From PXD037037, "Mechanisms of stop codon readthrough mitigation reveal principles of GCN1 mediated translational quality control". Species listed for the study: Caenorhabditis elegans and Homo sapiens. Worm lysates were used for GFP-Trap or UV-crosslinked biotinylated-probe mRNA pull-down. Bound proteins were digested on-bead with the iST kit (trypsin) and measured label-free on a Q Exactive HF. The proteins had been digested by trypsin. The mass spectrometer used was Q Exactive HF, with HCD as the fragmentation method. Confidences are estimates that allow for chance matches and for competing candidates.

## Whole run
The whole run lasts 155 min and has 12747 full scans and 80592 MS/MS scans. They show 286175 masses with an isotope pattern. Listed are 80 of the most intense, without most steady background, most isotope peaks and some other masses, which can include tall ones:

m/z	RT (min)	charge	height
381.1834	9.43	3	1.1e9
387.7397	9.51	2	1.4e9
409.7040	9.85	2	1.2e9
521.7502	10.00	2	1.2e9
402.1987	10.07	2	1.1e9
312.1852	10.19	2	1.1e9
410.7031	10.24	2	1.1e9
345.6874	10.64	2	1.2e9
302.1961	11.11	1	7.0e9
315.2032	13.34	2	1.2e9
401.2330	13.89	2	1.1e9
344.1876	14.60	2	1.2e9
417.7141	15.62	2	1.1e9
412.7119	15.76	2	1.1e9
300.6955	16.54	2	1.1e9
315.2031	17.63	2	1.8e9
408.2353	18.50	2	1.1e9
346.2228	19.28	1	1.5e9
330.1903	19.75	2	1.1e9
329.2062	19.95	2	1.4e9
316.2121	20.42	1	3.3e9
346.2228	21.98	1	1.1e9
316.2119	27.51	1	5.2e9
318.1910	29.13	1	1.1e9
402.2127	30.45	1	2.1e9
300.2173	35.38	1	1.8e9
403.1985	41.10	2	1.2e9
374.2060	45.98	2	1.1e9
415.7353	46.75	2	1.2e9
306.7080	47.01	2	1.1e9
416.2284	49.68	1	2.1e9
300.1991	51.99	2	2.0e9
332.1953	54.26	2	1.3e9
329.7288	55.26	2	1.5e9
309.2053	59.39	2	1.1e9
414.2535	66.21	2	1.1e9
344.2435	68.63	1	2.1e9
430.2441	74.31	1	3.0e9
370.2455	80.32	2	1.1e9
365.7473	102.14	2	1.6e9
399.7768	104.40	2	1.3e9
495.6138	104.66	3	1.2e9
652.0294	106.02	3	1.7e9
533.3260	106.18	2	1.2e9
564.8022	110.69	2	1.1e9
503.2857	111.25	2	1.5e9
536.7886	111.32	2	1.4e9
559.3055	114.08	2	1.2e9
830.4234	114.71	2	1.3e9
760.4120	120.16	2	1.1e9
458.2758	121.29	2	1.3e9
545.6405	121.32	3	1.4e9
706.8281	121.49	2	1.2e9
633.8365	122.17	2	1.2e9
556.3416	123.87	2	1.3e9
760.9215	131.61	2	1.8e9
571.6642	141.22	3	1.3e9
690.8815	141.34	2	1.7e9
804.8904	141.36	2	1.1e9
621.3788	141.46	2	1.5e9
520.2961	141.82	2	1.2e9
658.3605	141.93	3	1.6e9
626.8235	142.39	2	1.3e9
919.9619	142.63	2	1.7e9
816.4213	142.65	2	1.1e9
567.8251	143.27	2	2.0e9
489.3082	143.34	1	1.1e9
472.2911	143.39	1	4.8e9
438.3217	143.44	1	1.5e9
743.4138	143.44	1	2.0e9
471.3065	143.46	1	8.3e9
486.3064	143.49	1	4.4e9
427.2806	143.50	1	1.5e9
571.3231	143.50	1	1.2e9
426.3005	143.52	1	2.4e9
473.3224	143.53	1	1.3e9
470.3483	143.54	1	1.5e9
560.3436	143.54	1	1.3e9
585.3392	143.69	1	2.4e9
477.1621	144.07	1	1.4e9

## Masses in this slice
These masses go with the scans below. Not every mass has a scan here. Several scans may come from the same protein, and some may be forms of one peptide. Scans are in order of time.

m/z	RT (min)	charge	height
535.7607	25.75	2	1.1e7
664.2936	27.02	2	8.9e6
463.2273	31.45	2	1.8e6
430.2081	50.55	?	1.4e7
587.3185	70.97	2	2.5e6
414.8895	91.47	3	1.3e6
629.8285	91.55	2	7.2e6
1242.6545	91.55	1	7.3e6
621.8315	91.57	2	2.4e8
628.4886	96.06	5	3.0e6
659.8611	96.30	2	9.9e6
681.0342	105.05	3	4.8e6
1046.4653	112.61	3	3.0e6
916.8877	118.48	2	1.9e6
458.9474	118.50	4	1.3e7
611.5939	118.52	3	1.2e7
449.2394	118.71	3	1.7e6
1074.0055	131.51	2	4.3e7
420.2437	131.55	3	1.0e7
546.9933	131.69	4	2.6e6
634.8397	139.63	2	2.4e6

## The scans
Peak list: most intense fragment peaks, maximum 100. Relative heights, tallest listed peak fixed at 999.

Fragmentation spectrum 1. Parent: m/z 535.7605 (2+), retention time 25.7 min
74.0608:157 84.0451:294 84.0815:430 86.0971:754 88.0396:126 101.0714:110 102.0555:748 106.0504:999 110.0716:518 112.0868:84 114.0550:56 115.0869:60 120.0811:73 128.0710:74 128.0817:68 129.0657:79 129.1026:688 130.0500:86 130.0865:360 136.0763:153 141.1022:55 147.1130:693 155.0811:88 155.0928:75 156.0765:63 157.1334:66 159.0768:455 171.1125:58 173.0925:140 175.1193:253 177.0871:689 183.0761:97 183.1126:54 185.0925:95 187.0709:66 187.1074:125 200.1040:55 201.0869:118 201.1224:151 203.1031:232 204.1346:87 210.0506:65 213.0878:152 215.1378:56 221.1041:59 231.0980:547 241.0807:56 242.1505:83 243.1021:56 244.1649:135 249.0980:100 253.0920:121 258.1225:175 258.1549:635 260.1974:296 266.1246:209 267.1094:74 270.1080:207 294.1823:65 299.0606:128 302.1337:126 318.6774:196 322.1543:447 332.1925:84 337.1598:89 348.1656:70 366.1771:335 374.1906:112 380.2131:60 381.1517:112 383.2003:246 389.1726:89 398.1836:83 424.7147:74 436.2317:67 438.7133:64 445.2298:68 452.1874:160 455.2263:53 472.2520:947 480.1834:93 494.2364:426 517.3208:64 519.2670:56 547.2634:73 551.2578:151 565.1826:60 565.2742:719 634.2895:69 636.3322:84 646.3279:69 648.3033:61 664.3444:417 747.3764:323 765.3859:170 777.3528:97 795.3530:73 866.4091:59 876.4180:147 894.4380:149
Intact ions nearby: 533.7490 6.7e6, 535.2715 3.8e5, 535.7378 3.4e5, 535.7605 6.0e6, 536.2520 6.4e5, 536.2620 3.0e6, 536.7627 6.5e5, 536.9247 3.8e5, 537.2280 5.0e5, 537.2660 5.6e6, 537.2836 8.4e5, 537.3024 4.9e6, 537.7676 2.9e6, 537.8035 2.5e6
First choice: IDHQAVTEAS
Match confidence: 99%
Runners-up: none found
Peak annotations: 106.0504 = y1; 177.0871 = y2; 366.1771 = b3; 494.2364 = b4; 565.2742 = b5; 664.3444 = b6; 765.3859 = b7; 383.2003 = b7++; 894.4380 = b8; 88.0396 = y1-H2O; 159.0768 = y2-H2O; 389.1726 = y4-H2O; 348.1656 = b3-H2O; 547.2634 = b5-H2O; 646.3279 = b6-H2O; 747.3764 = b7-H2O; 374.1906 = b7-H2O++; 876.4180 = b8-H2O; 438.7133 = b8-H2O++; 201.1224 = a2; 302.1337 = int. TEA; 337.1598 = int. HQA; 381.1517 = int. DHQ; 436.2317 = int. HQAV; 452.1874 = int. DHQA; 74.0608 = imm T; 84.0451 = imm E-H2O; 86.0971 = imm L/I; 101.0714 = imm Q; 102.0555 = imm E; 110.0716 = imm H

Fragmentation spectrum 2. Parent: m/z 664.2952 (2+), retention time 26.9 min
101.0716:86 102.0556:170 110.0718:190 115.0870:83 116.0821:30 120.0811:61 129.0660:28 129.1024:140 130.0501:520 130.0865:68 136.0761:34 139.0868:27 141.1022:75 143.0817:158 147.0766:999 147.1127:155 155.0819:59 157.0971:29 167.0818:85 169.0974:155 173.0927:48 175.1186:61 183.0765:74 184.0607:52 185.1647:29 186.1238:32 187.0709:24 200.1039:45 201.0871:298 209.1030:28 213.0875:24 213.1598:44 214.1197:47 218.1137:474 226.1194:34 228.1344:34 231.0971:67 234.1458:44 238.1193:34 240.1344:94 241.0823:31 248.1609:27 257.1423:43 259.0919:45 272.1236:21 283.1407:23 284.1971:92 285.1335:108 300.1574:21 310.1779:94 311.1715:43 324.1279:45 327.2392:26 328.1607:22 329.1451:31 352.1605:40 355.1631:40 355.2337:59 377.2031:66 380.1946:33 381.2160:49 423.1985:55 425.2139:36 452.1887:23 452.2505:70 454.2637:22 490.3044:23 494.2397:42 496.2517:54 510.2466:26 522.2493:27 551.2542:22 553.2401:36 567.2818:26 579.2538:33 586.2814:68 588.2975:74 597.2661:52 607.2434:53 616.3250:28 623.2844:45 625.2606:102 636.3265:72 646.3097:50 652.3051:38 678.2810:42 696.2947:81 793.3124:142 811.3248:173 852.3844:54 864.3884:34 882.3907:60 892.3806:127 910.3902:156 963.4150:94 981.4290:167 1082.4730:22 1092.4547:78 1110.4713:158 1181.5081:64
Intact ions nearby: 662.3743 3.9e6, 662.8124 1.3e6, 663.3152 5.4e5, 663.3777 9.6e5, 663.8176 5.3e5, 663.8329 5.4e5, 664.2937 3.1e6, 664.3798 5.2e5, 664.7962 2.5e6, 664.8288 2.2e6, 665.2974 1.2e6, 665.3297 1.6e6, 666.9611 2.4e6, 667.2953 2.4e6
First choice: EETGAHADVAEAQ
Match confidence: 99%
Runners-up: none found
Peak annotations: 147.0766 = y1; 218.1137 = y2; 259.0919 = b2; 625.2606 = b6; 696.2947 = b7; 811.3248 = b8; 910.3902 = b9; 981.4290 = b10; 1110.4713 = b11; 1181.5081 = b12; 129.0660 = y1-H2O; 130.0501 = y1-NH3; 200.1039 = y2-H2O; 201.0871 = y2-NH3; 329.1451 = y3-H2O; 241.0823 = b2-H2O; 607.2434 = b6-H2O; 678.2810 = b7-H2O; 793.3124 = b8-H2O; 892.3806 = b9-H2O; 963.4150 = b10-H2O; 1092.4547 = b11-H2O; 102.0556 = a1; 231.0971 = a2; 597.2661 = a6; 882.3907 = a9; 1082.4730 = a11; 187.0709 = int. AD; 209.1030 = int. AH; 272.1236 = int. AEA; 300.1574 = int. VAE; 324.1279 = int. HAD; 423.1985 = int. HADV; 101.0716 = imm Q; 110.0718 = imm H

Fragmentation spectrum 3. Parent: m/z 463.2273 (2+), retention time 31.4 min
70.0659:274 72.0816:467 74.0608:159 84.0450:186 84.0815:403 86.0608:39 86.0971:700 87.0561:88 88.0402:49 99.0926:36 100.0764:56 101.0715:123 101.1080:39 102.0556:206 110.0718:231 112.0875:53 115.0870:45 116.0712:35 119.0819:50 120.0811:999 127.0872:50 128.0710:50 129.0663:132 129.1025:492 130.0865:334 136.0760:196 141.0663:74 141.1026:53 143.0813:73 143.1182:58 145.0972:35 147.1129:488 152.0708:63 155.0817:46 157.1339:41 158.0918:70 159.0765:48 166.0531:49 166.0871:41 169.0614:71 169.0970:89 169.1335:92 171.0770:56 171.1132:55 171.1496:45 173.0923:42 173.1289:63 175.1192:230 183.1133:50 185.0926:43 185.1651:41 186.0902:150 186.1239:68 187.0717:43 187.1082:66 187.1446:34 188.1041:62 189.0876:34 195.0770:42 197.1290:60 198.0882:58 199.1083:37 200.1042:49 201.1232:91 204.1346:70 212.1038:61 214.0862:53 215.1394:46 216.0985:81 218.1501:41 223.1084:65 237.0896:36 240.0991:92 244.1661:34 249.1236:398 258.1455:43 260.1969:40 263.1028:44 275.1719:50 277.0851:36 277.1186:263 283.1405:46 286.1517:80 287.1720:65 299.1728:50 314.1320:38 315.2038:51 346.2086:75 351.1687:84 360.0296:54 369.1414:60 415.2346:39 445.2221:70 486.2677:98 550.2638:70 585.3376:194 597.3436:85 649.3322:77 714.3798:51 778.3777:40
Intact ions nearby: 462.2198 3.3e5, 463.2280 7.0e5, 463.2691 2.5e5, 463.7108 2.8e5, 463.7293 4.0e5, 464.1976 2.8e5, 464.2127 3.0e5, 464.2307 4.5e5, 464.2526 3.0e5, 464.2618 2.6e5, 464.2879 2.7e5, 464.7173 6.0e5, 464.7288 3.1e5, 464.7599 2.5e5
First choice: FEVAQGM(+15.99)K
Match confidence: 95%
Runners-up: none found
Peak annotations: 147.1129 = y1; 351.1687 = y3; 550.2638 = y5; 649.3322 = y6; 778.3777 = y7; 277.1186 = b2; 129.1025 = y1-H2O; 130.0865 = y1-NH3; 287.1720 = y3-CH4SO; 486.2677 = y5-CH4SO; 585.3376 = y6-CH4SO; 714.3798 = y7-CH4SO; 249.1236 = a2; 299.1728 = int. VAQ; 72.0816 = imm V; 84.0450 = imm E-H2O; 84.0815 = imm K-NH3; 101.0715 = imm Q; 101.1080 = imm K; 102.0556 = imm E; 120.0811 = imm F

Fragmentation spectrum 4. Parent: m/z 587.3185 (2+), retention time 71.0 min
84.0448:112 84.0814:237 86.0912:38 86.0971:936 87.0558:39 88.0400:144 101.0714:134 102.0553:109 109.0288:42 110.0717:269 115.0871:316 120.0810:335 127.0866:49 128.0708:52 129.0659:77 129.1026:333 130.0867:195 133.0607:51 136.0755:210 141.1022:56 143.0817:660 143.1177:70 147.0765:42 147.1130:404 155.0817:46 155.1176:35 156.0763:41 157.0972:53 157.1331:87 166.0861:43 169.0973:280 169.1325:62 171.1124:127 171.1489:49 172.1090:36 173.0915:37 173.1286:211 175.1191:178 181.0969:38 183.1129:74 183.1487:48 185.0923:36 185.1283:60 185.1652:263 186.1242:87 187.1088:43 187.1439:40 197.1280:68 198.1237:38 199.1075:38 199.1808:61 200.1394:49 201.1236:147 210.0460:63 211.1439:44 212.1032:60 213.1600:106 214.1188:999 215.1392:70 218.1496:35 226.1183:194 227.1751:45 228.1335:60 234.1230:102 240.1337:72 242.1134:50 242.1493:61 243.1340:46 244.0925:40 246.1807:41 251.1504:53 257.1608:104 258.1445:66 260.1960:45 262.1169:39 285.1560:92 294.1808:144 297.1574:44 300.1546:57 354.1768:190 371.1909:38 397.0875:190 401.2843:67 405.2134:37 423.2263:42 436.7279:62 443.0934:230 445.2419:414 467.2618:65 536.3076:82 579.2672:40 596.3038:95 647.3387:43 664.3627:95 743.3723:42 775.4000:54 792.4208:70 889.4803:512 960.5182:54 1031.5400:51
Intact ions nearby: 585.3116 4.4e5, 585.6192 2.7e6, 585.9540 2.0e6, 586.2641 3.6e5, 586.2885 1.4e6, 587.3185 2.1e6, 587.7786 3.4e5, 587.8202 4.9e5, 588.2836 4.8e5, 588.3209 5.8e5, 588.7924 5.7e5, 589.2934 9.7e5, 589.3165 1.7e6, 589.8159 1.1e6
First choice: AAAAPQQLEFK
Match confidence: 99%
Runners-up: none found
Peak annotations: 147.1130 = y1; 294.1808 = y2; 423.2263 = y3; 536.3076 = y4; 664.3627 = y5; 792.4208 = y6; 889.4803 = y7; 445.2419 = y7++; 960.5182 = y8; 1031.5400 = y9; 143.0817 = b2; 214.1188 = b3; 285.1560 = b4; 129.1026 = y1-H2O; 130.0867 = y1-NH3; 405.2134 = y3-H2O; 647.3387 = y5-NH3; 775.4000 = y6-NH3; 436.7279 = y7-NH3++; 115.0871 = a2; 186.1242 = a3; 257.1608 = a4; 141.1022 = int. AP-CO; 169.0973 = int. AP; 198.1237 = int. PQ-CO; 215.1392 = int. LE-CO; 226.1183 = int. PQ; 240.1337 = int. AAP; 242.1493 = int. QL; 243.1340 = int. LE; 297.1574 = int. APQ; 354.1768 = int. PQQ; 371.1909 = int. QLE; 467.2618 = int. PQQL; 596.3038 = int. PQQLE; 743.3723 = int. PQQLEF; 84.0448 = imm E-H2O; 84.0814 = imm K-NH3; 86.0971 = imm L/I; 101.0714 = imm Q; 102.0553 = imm E; 120.0810 = imm F

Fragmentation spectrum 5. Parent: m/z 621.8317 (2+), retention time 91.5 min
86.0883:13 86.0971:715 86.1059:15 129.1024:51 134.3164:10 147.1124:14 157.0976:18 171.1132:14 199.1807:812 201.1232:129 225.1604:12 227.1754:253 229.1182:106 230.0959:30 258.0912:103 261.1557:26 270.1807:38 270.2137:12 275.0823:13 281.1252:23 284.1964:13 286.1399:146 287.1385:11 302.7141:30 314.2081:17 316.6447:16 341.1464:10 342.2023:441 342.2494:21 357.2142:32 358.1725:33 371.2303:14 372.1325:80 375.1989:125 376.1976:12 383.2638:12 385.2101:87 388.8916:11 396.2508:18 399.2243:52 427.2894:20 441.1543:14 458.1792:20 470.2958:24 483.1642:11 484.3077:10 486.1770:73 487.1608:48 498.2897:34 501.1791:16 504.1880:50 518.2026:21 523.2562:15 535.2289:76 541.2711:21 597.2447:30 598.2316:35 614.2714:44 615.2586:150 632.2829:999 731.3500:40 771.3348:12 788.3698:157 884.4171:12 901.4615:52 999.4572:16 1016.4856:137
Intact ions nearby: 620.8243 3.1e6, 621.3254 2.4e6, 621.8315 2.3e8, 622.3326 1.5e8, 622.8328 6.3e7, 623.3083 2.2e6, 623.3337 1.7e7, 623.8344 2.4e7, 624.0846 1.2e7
First choice: LIDIGVPC(+57.02)NNK
Match confidence: 99%
Runners-up: none found
Peak annotations: 147.1124 = y1; 261.1557 = y2; 375.1989 = y3; 535.2289 = y4; 632.2829 = y5; 316.6447 = y5++; 731.3500 = y6; 788.3698 = y7; 901.4615 = y8; 1016.4856 = y9; 227.1754 = b2; 342.2023 = b3; 129.1024 = y1-H2O; 358.1725 = y3-NH3; 518.2026 = y4-NH3; 615.2586 = y5-NH3; 999.4572 = y9-NH3; 199.1807 = a2; 314.2081 = a3; 157.0976 = int. GV; 171.1132 = int. IG; 201.1232 = int. ID-CO; 229.1182 = int. ID; 230.0959 = int. PC(+57.02)-CO; 258.0912 = int. PC(+57.02); 270.1807 = int. IGV; 275.0823 = int. C(+57.02)N; 286.1399 = int. DIG; 372.1325 = int. PC(+57.02)N; 385.2101 = int. DIGV; 399.2243 = int. IDIG; 486.1770 = int. PC(+57.02)NN; 86.0971 = imm L/I

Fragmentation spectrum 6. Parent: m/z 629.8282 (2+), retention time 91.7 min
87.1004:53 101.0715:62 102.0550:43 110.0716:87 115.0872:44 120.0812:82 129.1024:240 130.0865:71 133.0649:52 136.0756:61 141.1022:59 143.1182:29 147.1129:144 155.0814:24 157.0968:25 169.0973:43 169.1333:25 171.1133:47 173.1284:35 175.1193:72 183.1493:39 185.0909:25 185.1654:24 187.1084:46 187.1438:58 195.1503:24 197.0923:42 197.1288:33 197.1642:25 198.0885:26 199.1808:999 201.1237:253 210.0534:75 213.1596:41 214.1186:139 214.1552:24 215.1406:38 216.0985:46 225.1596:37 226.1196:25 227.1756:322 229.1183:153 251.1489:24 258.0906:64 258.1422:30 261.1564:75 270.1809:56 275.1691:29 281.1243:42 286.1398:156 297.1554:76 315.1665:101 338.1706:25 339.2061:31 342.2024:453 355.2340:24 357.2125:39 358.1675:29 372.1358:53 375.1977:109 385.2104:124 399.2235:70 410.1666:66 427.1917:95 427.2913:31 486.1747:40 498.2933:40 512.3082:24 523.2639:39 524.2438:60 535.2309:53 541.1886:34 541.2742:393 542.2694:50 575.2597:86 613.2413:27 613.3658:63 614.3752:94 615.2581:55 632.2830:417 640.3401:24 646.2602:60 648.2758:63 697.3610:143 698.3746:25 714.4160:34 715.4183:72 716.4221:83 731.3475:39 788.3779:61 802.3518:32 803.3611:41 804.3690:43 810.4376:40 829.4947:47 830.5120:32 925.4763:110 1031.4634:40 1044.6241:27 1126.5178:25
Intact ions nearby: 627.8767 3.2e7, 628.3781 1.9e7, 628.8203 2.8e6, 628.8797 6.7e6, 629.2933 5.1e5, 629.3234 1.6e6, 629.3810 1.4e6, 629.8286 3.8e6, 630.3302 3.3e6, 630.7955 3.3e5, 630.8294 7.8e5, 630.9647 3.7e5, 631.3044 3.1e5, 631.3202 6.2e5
First choice: no confident match

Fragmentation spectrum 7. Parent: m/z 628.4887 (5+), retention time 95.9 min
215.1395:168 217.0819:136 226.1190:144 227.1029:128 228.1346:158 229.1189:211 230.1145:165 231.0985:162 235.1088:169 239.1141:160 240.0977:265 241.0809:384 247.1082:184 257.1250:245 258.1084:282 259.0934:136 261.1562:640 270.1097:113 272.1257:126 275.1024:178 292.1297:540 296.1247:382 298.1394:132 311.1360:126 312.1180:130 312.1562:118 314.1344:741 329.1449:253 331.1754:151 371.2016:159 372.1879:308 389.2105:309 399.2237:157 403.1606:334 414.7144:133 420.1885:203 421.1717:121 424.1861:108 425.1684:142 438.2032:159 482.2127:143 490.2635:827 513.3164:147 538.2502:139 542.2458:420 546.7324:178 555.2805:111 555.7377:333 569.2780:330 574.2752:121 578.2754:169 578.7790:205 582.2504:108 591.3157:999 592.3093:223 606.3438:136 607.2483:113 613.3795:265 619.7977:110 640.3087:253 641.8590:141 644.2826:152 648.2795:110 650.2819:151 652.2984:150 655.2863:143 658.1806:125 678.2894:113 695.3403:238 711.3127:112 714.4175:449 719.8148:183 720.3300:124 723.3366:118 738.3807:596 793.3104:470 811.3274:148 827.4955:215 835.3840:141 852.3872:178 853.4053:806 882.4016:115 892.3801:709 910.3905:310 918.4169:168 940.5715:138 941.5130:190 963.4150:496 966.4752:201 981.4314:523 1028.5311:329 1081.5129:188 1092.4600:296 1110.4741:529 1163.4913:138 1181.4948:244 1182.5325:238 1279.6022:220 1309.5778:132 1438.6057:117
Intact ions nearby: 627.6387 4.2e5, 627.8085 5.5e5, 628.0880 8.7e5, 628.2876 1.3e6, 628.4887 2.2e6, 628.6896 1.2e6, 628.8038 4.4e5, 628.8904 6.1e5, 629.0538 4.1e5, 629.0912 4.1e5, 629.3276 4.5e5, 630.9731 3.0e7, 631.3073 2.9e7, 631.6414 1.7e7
First choice: EETGAHADVAEAQEYQQPTDIDFTTQGGK at M+2
Match confidence: 99%
Runners-up: none found
Peak annotations: 261.1562 = y3; 389.2105 = y4; 490.2635 = y5; 591.3157 = y6; 738.3807 = y7; 853.4053 = y8; 966.4752 = y9; 1081.5129 = y10; 1279.6022 = y12; 640.3087 = y12++; 259.0934 = b2; 811.3274 = b8; 910.3905 = b9; 981.4314 = b10; 1110.4741 = b11; 555.7377 = b11++; 1181.4948 = b12; 1309.5778 = b13; 655.2863 = b13++; 1438.6057 = b14; 719.8148 = b14++; 371.2016 = y4-H2O; 372.1879 = y4-NH3; 574.2752 = y6-NH3; 835.3840 = y8-H2O; 695.3403 = y13-H2O++; 241.0809 = b2-H2O; 607.2483 = b6-H2O; 678.2894 = b7-H2O; 793.3104 = b8-H2O; 892.3801 = b9-H2O; 963.4150 = b10-H2O; 482.2127 = b10-H2O++; 1092.4600 = b11-H2O; 546.7324 = b11-H2O++; 1163.4913 = b12-H2O; 582.2504 = b12-H2O++; 231.0985 = a2; 882.4016 = a9; 217.0819 = int. TD; 226.1190 = int. QP; 229.1189 = int. DI; 230.1145 = int. TQ; 240.0977 = int. QE-H2O; 257.1250 = int. QQ; 258.1084 = int. QE; 272.1257 = int. AEA; 292.1297 = int. YQ; 296.1247 = int. PTD-H2O; 311.1360 = int. EAQ-H2O; 314.1344 = int. PTD; 329.1449 = int. EAQ; 403.1606 = int. QEY-H2O; 420.1885 = int. YQQ; 421.1717 = int. QEY; 542.2458 = int. PTDID

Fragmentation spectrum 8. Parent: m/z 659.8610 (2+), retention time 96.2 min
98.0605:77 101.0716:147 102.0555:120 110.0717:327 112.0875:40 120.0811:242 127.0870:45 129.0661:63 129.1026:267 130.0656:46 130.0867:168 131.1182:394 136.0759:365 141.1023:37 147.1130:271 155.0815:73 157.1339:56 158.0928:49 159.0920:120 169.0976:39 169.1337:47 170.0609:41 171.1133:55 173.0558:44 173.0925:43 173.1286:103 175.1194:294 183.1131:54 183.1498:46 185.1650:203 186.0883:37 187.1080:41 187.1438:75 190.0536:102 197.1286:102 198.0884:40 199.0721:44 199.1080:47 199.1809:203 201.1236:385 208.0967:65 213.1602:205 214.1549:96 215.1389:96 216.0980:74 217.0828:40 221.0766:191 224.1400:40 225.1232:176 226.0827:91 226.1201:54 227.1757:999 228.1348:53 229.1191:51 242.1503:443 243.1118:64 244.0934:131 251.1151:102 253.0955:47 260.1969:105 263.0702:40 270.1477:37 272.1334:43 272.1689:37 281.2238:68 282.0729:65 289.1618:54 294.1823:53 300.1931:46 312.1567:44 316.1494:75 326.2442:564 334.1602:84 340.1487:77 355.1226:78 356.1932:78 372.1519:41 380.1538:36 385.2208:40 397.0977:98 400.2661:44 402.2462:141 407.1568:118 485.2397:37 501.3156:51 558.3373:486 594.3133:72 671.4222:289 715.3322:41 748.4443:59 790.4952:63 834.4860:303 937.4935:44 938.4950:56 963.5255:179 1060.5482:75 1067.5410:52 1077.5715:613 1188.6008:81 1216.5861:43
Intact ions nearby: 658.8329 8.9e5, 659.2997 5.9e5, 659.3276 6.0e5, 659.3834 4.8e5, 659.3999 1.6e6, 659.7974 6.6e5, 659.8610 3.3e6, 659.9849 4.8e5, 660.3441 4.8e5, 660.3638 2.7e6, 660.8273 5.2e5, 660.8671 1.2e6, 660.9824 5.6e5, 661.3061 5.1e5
First choice: LQNEYIGVLNR
Match confidence: 99%
Runners-up: none found
Peak annotations: 175.1194 = y1; 289.1618 = y2; 402.2462 = y3; 501.3156 = y4; 558.3373 = y5; 671.4222 = y6; 834.4860 = y7; 963.5255 = y8; 1077.5715 = y9; 242.1503 = b2; 356.1932 = b3; 485.2397 = b4; 158.0928 = y1-NH3; 272.1334 = y2-NH3; 385.2208 = y3-NH3; 1060.5482 = y9-NH3; 1188.6008 = y10-NH3; 594.3133 = y10-H2O++; 224.1400 = b2-H2O; 225.1232 = b2-NH3; 214.1549 = a2; 372.1519 = int. QNE; 407.1568 = int. NEY; 101.0716 = imm Q; 102.0555 = imm E; 112.0875 = imm R-NH3; 136.0759 = imm Y

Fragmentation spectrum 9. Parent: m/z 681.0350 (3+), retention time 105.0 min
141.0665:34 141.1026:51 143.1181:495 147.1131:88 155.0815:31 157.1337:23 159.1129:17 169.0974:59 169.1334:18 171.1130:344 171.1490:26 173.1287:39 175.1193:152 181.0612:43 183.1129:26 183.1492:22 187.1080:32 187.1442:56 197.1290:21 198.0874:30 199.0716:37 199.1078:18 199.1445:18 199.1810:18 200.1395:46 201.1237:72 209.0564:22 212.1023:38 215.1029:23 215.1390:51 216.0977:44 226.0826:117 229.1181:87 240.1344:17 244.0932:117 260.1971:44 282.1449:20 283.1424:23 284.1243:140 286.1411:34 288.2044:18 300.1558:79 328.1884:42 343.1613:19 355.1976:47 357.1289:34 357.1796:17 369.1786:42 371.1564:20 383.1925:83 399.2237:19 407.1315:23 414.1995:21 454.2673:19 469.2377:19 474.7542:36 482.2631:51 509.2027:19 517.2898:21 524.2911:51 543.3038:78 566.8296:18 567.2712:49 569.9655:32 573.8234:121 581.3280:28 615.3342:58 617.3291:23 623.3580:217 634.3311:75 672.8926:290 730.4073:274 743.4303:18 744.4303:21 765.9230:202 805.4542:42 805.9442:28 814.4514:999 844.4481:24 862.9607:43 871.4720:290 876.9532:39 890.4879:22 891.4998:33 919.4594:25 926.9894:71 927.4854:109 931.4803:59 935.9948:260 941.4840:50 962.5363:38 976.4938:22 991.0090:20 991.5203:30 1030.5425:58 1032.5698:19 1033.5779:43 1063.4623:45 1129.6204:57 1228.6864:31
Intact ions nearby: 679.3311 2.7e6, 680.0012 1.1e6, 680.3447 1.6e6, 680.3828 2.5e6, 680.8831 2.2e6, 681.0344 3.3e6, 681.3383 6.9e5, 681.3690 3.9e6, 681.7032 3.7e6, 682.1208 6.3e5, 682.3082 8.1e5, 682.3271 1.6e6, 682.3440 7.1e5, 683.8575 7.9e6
First choice: AVENPADVVVVSARPYAQR
Match confidence: 99%
Runners-up: none found
Peak annotations: 175.1193 = y1; 634.3311 = y5; 474.7542 = y8++; 524.2911 = y9++; 573.8234 = y10++; 623.3580 = y11++; 672.8926 = y12++; 730.4073 = y13++; 765.9230 = y14++; 814.4514 = y15++; 871.4720 = y16++; 935.9948 = y17++; 171.1130 = b2; 300.1558 = b3; 414.1995 = b4; 844.4481 = y7-NH3; 931.4803 = y8-NH3; 1030.5425 = y9-NH3; 1129.6204 = y10-NH3; 1228.6864 = y11-NH3; 805.9442 = y15-NH3++; 862.9607 = y16-NH3++; 926.9894 = y17-H2O++; 927.4854 = y17-NH3++; 282.1449 = b3-H2O; 143.1181 = a2; 141.1026 = int. PA-CO; 159.1129 = int. VS-CO; 169.0974 = int. PA; 171.1490 = int. VV-CO; 187.1080 = int. VS; 199.1445 = int. VV; 201.1237 = int. VE-CO; 212.1023 = int. NP; 215.1029 = int. DV; 216.0977 = int. EN-CO; 226.0826 = int. EN-H2O; 229.1181 = int. VE; 244.0932 = int. EN; 283.1424 = int. NPA; 284.1243 = int. PAD; 286.1411 = int. ADV; 343.1613 = int. VEN; 383.1925 = int. PADV; 482.2631 = int. PADVV; 581.3280 = int. PADVVV

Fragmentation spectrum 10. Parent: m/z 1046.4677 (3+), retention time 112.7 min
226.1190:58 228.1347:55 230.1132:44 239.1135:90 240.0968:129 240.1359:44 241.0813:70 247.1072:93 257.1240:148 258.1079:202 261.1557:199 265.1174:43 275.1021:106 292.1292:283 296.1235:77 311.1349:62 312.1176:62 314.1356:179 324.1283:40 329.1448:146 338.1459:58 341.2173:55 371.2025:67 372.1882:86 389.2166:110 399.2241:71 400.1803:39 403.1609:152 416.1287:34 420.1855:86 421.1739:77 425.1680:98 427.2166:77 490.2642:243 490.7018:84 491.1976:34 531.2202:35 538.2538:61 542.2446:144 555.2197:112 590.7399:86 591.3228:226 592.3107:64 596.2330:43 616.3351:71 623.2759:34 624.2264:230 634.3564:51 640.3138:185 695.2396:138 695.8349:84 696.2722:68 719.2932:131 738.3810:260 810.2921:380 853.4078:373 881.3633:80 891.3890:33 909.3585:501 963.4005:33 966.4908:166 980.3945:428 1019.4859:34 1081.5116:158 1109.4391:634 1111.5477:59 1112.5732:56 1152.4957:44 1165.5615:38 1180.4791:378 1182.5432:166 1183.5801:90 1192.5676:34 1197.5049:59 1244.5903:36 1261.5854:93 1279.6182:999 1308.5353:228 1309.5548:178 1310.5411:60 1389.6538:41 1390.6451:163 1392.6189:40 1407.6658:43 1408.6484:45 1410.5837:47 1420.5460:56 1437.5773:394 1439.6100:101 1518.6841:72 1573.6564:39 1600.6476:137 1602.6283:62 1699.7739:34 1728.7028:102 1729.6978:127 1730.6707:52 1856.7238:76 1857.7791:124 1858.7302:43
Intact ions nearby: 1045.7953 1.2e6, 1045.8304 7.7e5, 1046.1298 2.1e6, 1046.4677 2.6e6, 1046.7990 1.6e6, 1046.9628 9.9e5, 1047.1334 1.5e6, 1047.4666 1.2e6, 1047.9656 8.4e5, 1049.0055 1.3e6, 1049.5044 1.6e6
First choice: EETGAHADVAEAQ(+0.98)EYQQPTDIDFTTQGGK
Match confidence: 70%
Runners-up: EETGAHADVAEAQEYQ(+0.98)QPTDIDFTTQGGK (confidence 10%)
Peak annotations, assuming the first: 261.1557 = y3; 389.2166 = y4; 490.2642 = y5; 738.3810 = y7; 853.4078 = y8; 966.4908 = y9; 1081.5116 = y10; 1182.5432 = y11; 1279.6182 = y12; 640.3138 = y12++; 1407.6658 = y13; 1389.6538 = y26++; 1310.5411 = b13; 1439.6100 = b14; 1602.6283 = b15; 371.2025 = y4-H2O; 372.1882 = y4-NH3; 1261.5854 = y12-H2O; 1390.6451 = y13-NH3; 695.8349 = y13-NH3++; 1518.6841 = y14-NH3; 241.0813 = b2-H2O; 963.4005 = b10-H2O; 230.1132 = int. TGA; 296.1235 = int. PTD-H2O; 314.1356 = int. PTD; 324.1283 = int. HAD; 403.1609 = int. EYQ-H2O; 420.1855 = int. YQQ; 421.1739 = int. EYQ; 427.2166 = int. PTDI; 542.2446 = int. PTDID

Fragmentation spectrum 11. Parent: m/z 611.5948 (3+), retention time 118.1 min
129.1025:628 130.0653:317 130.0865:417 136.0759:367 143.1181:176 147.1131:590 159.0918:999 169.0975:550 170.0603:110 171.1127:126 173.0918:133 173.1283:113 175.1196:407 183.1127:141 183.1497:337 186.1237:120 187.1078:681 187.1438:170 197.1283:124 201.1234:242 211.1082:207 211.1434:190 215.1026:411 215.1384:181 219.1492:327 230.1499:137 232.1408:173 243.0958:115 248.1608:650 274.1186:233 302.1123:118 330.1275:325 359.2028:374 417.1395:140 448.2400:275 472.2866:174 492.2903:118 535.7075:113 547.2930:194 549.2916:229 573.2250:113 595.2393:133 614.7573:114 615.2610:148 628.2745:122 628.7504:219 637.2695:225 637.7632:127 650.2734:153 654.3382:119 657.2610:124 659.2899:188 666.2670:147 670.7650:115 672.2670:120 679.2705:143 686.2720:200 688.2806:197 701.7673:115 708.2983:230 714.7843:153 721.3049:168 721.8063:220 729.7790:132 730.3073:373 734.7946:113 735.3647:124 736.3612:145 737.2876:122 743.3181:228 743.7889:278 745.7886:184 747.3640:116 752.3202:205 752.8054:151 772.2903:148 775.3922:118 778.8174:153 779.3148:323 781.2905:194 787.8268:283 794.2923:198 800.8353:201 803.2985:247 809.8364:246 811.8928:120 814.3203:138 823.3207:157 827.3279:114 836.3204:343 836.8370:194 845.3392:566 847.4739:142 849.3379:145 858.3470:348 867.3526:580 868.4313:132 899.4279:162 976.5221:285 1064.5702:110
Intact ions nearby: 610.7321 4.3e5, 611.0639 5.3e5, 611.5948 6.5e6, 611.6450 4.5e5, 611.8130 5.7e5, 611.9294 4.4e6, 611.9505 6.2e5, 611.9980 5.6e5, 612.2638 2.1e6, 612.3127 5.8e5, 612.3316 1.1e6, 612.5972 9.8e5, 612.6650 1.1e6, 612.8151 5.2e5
First choice: VDDWAAETATWTAETK + a calcium ion in place of two protons (+37.947 Da) (site open)
Match confidence: 90%
Runners-up: none found
Peak annotations: 147.1131 = y1; 248.1608 = y2; 448.2400 = y4; 549.2916 = y5; 735.3647 = y6; 659.2899 = y12++; 752.3202 = y13++; 809.8364 = y14++; 867.3526 = y15++; 215.1026 = b2; 330.1275 = b3; 129.1025 = y1-H2O; 130.0865 = y1-NH3; 230.1499 = y2-H2O; 614.7573 = y11-H2O++; 615.2610 = y11-NH3++; 650.2734 = y12-H2O++; 743.3181 = y13-H2O++; 800.8353 = y14-H2O++; 858.3470 = y15-H2O++; 187.1078 = a2; 417.1395 = int. DDW; 159.0918 = imm W

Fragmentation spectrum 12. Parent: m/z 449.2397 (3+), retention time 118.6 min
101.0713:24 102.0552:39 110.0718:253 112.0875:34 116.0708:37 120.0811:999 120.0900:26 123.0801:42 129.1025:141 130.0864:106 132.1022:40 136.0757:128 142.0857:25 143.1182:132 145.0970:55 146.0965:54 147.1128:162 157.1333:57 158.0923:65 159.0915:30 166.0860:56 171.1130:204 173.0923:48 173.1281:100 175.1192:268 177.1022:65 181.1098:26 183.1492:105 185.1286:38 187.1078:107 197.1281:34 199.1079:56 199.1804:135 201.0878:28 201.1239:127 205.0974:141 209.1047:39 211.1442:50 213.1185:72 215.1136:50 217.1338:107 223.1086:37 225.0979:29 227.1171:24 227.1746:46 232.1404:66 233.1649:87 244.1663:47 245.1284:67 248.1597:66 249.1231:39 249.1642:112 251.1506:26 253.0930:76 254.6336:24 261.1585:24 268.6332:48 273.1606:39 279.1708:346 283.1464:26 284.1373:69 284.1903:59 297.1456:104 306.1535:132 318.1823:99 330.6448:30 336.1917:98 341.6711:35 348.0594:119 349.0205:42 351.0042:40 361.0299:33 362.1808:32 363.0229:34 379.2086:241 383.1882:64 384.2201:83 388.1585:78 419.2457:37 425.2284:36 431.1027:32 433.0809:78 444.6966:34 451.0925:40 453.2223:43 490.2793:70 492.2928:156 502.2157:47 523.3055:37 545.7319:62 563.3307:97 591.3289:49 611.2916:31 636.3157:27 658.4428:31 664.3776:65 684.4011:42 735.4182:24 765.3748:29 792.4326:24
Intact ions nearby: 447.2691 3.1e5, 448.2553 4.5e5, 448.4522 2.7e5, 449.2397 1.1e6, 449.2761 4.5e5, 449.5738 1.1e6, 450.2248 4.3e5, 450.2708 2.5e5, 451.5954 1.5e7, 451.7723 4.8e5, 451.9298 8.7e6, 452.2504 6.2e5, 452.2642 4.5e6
First choice: (+26.02)-FAAHTGATAIFGR
Match confidence: 85%
Runners-up: none found
Peak annotations: 175.1192 = y1; 232.1404 = y2; 379.2086 = y3; 492.2928 = y4; 563.3307 = y5; 664.3776 = y6; 735.4182 = y7; 792.4326 = y8; 245.1284 = b2; 453.2223 = b4; 227.1171 = b4++; 611.2916 = b6; 306.1535 = b6++; 341.6711 = b7++; 158.0923 = y1-NH3; 215.1136 = y2-NH3; 362.1808 = y3-NH3; 268.6332 = b5-H2O++; 297.1456 = b6-H2O++; 765.3748 = b8-H2O; 383.1882 = b8-H2O++; 146.0965 = a1; 217.1338 = a2; 425.2284 = a4; 318.1823 = int. IFG; 110.0718 = imm H; 112.0875 = imm R-NH3; 120.0811 = imm F

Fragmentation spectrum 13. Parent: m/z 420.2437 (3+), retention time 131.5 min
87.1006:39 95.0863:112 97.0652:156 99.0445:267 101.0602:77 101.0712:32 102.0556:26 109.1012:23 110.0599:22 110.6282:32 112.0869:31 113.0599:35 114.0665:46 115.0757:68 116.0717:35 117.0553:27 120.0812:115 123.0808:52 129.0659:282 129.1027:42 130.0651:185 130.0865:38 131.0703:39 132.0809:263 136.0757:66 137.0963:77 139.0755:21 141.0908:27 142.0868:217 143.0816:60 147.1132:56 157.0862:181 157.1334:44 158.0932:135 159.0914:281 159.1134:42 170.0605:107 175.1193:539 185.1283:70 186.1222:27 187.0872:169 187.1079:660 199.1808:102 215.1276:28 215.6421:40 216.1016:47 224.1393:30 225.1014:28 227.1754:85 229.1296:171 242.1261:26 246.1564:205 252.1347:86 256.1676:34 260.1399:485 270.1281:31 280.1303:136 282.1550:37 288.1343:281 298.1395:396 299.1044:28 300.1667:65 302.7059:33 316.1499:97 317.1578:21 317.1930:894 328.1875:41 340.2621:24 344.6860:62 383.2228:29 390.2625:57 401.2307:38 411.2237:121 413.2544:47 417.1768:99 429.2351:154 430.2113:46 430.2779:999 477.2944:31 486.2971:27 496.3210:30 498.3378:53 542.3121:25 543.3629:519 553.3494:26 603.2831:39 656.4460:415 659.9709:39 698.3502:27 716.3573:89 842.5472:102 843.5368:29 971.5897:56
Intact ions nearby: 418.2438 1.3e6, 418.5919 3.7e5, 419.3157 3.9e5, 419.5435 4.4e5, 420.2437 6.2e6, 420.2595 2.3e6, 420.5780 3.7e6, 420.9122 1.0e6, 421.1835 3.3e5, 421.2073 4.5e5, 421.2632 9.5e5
First choice: TWEK(+58.01)LLLAAR
Match confidence: 75%
Runners-up: none found
Peak annotations: 175.1193 = y1; 246.1564 = y2; 317.1930 = y3; 430.2779 = y4; 215.6421 = y4++; 543.3629 = y5; 656.4460 = y6; 842.5472 = y7; 971.5897 = y8; 486.2971 = y8++; 288.1343 = b2; 417.1768 = b3; 603.2831 = b4; 716.3573 = b5; 158.0932 = y1-NH3; 229.1296 = y2-NH3; 300.1667 = y3-NH3; 413.2544 = y4-NH3; 477.2944 = y8-H2O++; 698.3502 = b5-H2O; 260.1399 = a2; 143.0816 = int. AA; 157.1334 = int. LA-CO; 185.1283 = int. LA; 199.1808 = int. LL-CO; 227.1754 = int. LL; 256.1676 = int. LAA; 298.1395 = int. EK(+58.01)-H2O; 316.1499 = int. EK(+58.01); 340.2621 = int. LLL; 411.2237 = int. EK(+58.01)L-H2O; 429.2351 = int. EK(+58.01)L; 102.0556 = imm E; 112.0869 = imm R-NH3; 159.0914 = imm W

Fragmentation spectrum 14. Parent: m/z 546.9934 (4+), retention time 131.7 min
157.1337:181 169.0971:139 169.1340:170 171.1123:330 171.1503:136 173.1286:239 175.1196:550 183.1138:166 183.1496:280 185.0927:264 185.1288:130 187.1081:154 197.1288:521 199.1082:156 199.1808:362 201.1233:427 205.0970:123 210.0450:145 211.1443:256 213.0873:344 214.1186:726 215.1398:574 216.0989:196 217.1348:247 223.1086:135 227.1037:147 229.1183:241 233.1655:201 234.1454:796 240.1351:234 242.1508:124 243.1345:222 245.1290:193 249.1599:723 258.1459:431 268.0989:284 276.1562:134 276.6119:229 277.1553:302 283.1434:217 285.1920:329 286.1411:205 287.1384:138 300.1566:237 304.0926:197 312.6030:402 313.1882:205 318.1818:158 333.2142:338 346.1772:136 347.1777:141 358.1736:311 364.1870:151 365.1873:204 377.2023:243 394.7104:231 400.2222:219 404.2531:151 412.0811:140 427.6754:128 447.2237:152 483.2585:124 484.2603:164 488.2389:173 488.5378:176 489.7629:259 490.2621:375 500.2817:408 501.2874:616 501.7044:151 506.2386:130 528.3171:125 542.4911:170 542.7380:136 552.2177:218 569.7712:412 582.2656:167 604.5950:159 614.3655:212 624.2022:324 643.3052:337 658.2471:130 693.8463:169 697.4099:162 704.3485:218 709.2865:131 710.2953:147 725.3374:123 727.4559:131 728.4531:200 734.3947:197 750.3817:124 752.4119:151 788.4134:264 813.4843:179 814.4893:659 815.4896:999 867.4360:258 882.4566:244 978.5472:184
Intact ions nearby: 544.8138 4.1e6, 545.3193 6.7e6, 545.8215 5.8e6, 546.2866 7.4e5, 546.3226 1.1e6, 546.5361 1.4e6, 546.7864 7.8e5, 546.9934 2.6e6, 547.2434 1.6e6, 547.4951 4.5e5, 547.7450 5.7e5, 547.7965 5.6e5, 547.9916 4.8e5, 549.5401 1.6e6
First choice: EIMPDLYFYRDPTETEK and a calcium ion in place of two protons (+37.947 Da), position not fixed by the fragments
Match confidence: 40%
Runners-up: none found
Peak annotations: 276.1562 = y2; 377.2023 = y3; 506.2386 = y4; 704.3485 = y6; 488.2389 = y8++; 569.7712 = y9++; 643.3052 = y10++; 604.5950 = y14+++; 243.1345 = b2; 624.2022 = b5; 258.1459 = y2-H2O; 215.1398 = a2; 346.1772 = a3; 542.4911 = p-H2O++++; 542.7380 = p-NH3++++

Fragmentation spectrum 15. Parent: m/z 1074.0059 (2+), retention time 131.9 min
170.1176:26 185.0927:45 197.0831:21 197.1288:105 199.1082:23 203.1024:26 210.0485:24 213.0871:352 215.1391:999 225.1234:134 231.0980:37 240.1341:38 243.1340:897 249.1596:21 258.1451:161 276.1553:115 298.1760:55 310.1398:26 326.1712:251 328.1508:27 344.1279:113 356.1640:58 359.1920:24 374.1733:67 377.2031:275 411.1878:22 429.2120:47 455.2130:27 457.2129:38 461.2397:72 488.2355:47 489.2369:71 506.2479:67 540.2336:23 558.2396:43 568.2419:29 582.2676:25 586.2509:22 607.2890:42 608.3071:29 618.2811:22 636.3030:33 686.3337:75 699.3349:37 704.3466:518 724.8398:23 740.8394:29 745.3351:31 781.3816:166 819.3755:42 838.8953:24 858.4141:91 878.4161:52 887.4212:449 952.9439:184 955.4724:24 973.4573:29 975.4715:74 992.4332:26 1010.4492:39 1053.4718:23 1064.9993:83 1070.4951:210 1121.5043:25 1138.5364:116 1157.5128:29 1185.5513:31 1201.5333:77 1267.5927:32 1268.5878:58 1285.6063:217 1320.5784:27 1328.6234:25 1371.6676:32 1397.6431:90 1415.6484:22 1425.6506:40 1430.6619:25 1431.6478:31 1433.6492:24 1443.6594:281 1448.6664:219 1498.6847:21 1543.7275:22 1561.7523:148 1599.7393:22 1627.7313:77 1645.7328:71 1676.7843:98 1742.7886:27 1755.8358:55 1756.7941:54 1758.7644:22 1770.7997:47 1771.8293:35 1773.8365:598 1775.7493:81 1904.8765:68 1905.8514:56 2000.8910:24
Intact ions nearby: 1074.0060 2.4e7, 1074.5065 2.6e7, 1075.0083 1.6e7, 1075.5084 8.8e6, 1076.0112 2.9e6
First choice: EIMPDLYFYRDPTETEK
Match confidence: 99%
Runners-up: none found
Peak annotations: 276.1553 = y2; 377.2031 = y3; 506.2479 = y4; 607.2890 = y5; 704.3466 = y6; 819.3755 = y7; 975.4715 = y8; 488.2355 = y8++; 1138.5364 = y9; 1285.6063 = y10; 1448.6664 = y11; 724.8398 = y11++; 1561.7523 = y12; 781.3816 = y12++; 1676.7843 = y13; 838.8953 = y13++; 1773.8365 = y14; 887.4212 = y14++; 1904.8765 = y15; 952.9439 = y15++; 243.1340 = b2; 374.1733 = b3; 586.2509 = b5; 699.3349 = b6; 1328.6234 = b10; 1443.6594 = b11; 1770.7997 = b14; 2000.8910 = b16; 258.1451 = y2-H2O; 359.1920 = y3-H2O; 686.3337 = y6-H2O; 1121.5043 = y9-NH3; 1267.5927 = y10-H2O; 1268.5878 = y10-NH3; 1430.6619 = y11-H2O; 1431.6478 = y11-NH3; 1543.7275 = y12-H2O; 1755.8358 = y14-H2O; 1756.7941 = y14-NH3; 878.4161 = y14-H2O++; 225.1234 = b2-H2O; 356.1640 = b3-H2O; 568.2419 = b5-H2O; 1425.6506 = b11-H2O; 992.4332 = b16-NH3++; 215.1391 = a2; 1064.9993 = p-H2O++; 185.0927 = int. PD-CO; 199.1082 = int. PT; 203.1024 = int. TE-CO; 213.0871 = int. PD; 231.0980 = int. TE; 310.1398 = int. PTE-H2O; 326.1712 = int. PDL; 328.1508 = int. PTE; 344.1279 = int. MPD; 457.2129 = int. IMPD; 489.2369 = int. PDLY; 558.2396 = int. PTETE; 582.2676 = int. FYRD; 636.3030 = int. PDLYF

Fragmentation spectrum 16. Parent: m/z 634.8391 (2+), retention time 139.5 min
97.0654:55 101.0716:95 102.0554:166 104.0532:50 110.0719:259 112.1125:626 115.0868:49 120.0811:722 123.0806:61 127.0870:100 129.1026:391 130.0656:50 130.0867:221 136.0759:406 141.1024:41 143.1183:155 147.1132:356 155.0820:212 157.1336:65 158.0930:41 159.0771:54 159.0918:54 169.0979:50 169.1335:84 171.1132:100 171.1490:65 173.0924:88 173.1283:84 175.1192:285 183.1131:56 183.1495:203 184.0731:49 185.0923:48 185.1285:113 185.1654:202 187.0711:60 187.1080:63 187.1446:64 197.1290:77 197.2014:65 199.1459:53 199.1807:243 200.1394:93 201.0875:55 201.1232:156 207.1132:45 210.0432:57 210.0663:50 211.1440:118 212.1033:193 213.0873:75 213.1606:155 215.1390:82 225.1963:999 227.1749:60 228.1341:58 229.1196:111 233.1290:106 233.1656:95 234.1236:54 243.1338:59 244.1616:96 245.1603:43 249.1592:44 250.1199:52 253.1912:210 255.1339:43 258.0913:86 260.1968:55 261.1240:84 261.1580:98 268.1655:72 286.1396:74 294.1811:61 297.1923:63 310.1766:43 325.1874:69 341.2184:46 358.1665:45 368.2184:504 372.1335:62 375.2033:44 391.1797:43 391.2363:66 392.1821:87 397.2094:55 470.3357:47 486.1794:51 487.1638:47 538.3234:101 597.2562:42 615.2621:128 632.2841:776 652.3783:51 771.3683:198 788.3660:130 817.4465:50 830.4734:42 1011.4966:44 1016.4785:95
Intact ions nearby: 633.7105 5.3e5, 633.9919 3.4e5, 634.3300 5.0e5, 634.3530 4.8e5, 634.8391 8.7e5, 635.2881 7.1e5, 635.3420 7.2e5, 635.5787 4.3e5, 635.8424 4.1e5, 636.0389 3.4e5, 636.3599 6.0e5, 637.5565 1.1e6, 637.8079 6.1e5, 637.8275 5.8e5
Compared with scan 5, the neutral mass is about 26.01 Da heavier. The peaks in common include that scan's y1, y2, y3, y5, y7 and y9. Shifted by that mass: that scan's b2 to 253.1912, b3 to 368.2184.
First choice: (+26.02)-LIDIGVPC(+57.02)NNK
Match confidence: 90%
Runners-up: none found
Peak annotations: 147.1132 = y1; 261.1580 = y2; 375.2033 = y3; 632.2841 = y5; 788.3660 = y7; 1016.4785 = y9; 253.1912 = b2; 368.2184 = b3; 538.3234 = b5; 129.1026 = y1-H2O; 130.0867 = y1-NH3; 615.2621 = y5-NH3; 112.1125 = a1; 225.1963 = a2; 286.1396 = int. DIG; 372.1335 = int. PC(+57.02)N; 486.1794 = int. PC(+57.02)NN

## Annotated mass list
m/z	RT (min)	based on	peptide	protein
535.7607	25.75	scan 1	IDHQAVTEAS	rps-0
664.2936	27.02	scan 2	EETGAHADVAEAQ	rps-0
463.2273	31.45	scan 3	FEVAQGM(+15.99)K	F54F2.9
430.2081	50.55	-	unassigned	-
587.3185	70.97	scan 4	AAAAPQQLEFK	F54F2.9
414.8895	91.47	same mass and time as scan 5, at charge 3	LIDIGVPC(+57.02)NNK	rps-0
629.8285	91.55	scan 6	unassigned	-
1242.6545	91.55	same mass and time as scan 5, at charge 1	LIDIGVPC(+57.02)NNK	rps-0
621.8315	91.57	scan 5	LIDIGVPC(+57.02)NNK	rps-0
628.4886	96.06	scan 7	EETGAHADVAEAQEYQQPTDIDFTTQGGK at M+2	rps-0
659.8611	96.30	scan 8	LQNEYIGVLNR	syx-7
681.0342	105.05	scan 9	AVENPADVVVVSARPYAQR	rps-0
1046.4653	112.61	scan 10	EETGAHADVAEAQ(+0.98)EYQQPTDIDFTTQGGK (site uncertain)	rps-0
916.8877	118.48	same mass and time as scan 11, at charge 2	VDDWAAETATWTAETK plus a calcium ion in place of two protons (+37.947 Da), site not determined	rps-0
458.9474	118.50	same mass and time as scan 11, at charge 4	VDDWAAETATWTAETK, carrying a calcium ion in place of two protons (+37.947 Da) at an undetermined site	rps-0
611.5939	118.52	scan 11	VDDWAAETATWTAETK and a calcium ion in place of two protons (+37.947 Da), position not fixed by the fragments	rps-0
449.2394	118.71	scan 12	(+26.02)-FAAHTGATAIFGR	rps-0
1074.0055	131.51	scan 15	EIMPDLYFYRDPTETEK	rps-0
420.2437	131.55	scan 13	TWEK(+58.01)LLLAAR (uncertain)	rps-0 (or a close relative), if the peptide is right
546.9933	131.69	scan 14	EIMPDLYFYRDPTETEK with a calcium ion in place of two protons (+37.947 Da) (unlocalised) (only a guess)	rps-0, if the peptide is right
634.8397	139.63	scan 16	(+26.02)-LIDIGVPC(+57.02)NNK	rps-0

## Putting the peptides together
- Scans 1, 2, 5, 7, 9, 10, 11, 12, 15 and 16: 8 peptides of Small ribosomal subunit protein uS2 (rps-0, P46769). These scans cover residues 67-85, 90-102, 129-138, 156-166 and 201-262 of its 276 residues. Scans 13 and 14 may belong here too.
- Scans 3 and 4: 2 peptides of Uncharacterized protein F54F2.9 (F54F2.9, P34454). These scans cover residues 235-253 of its 414 residues.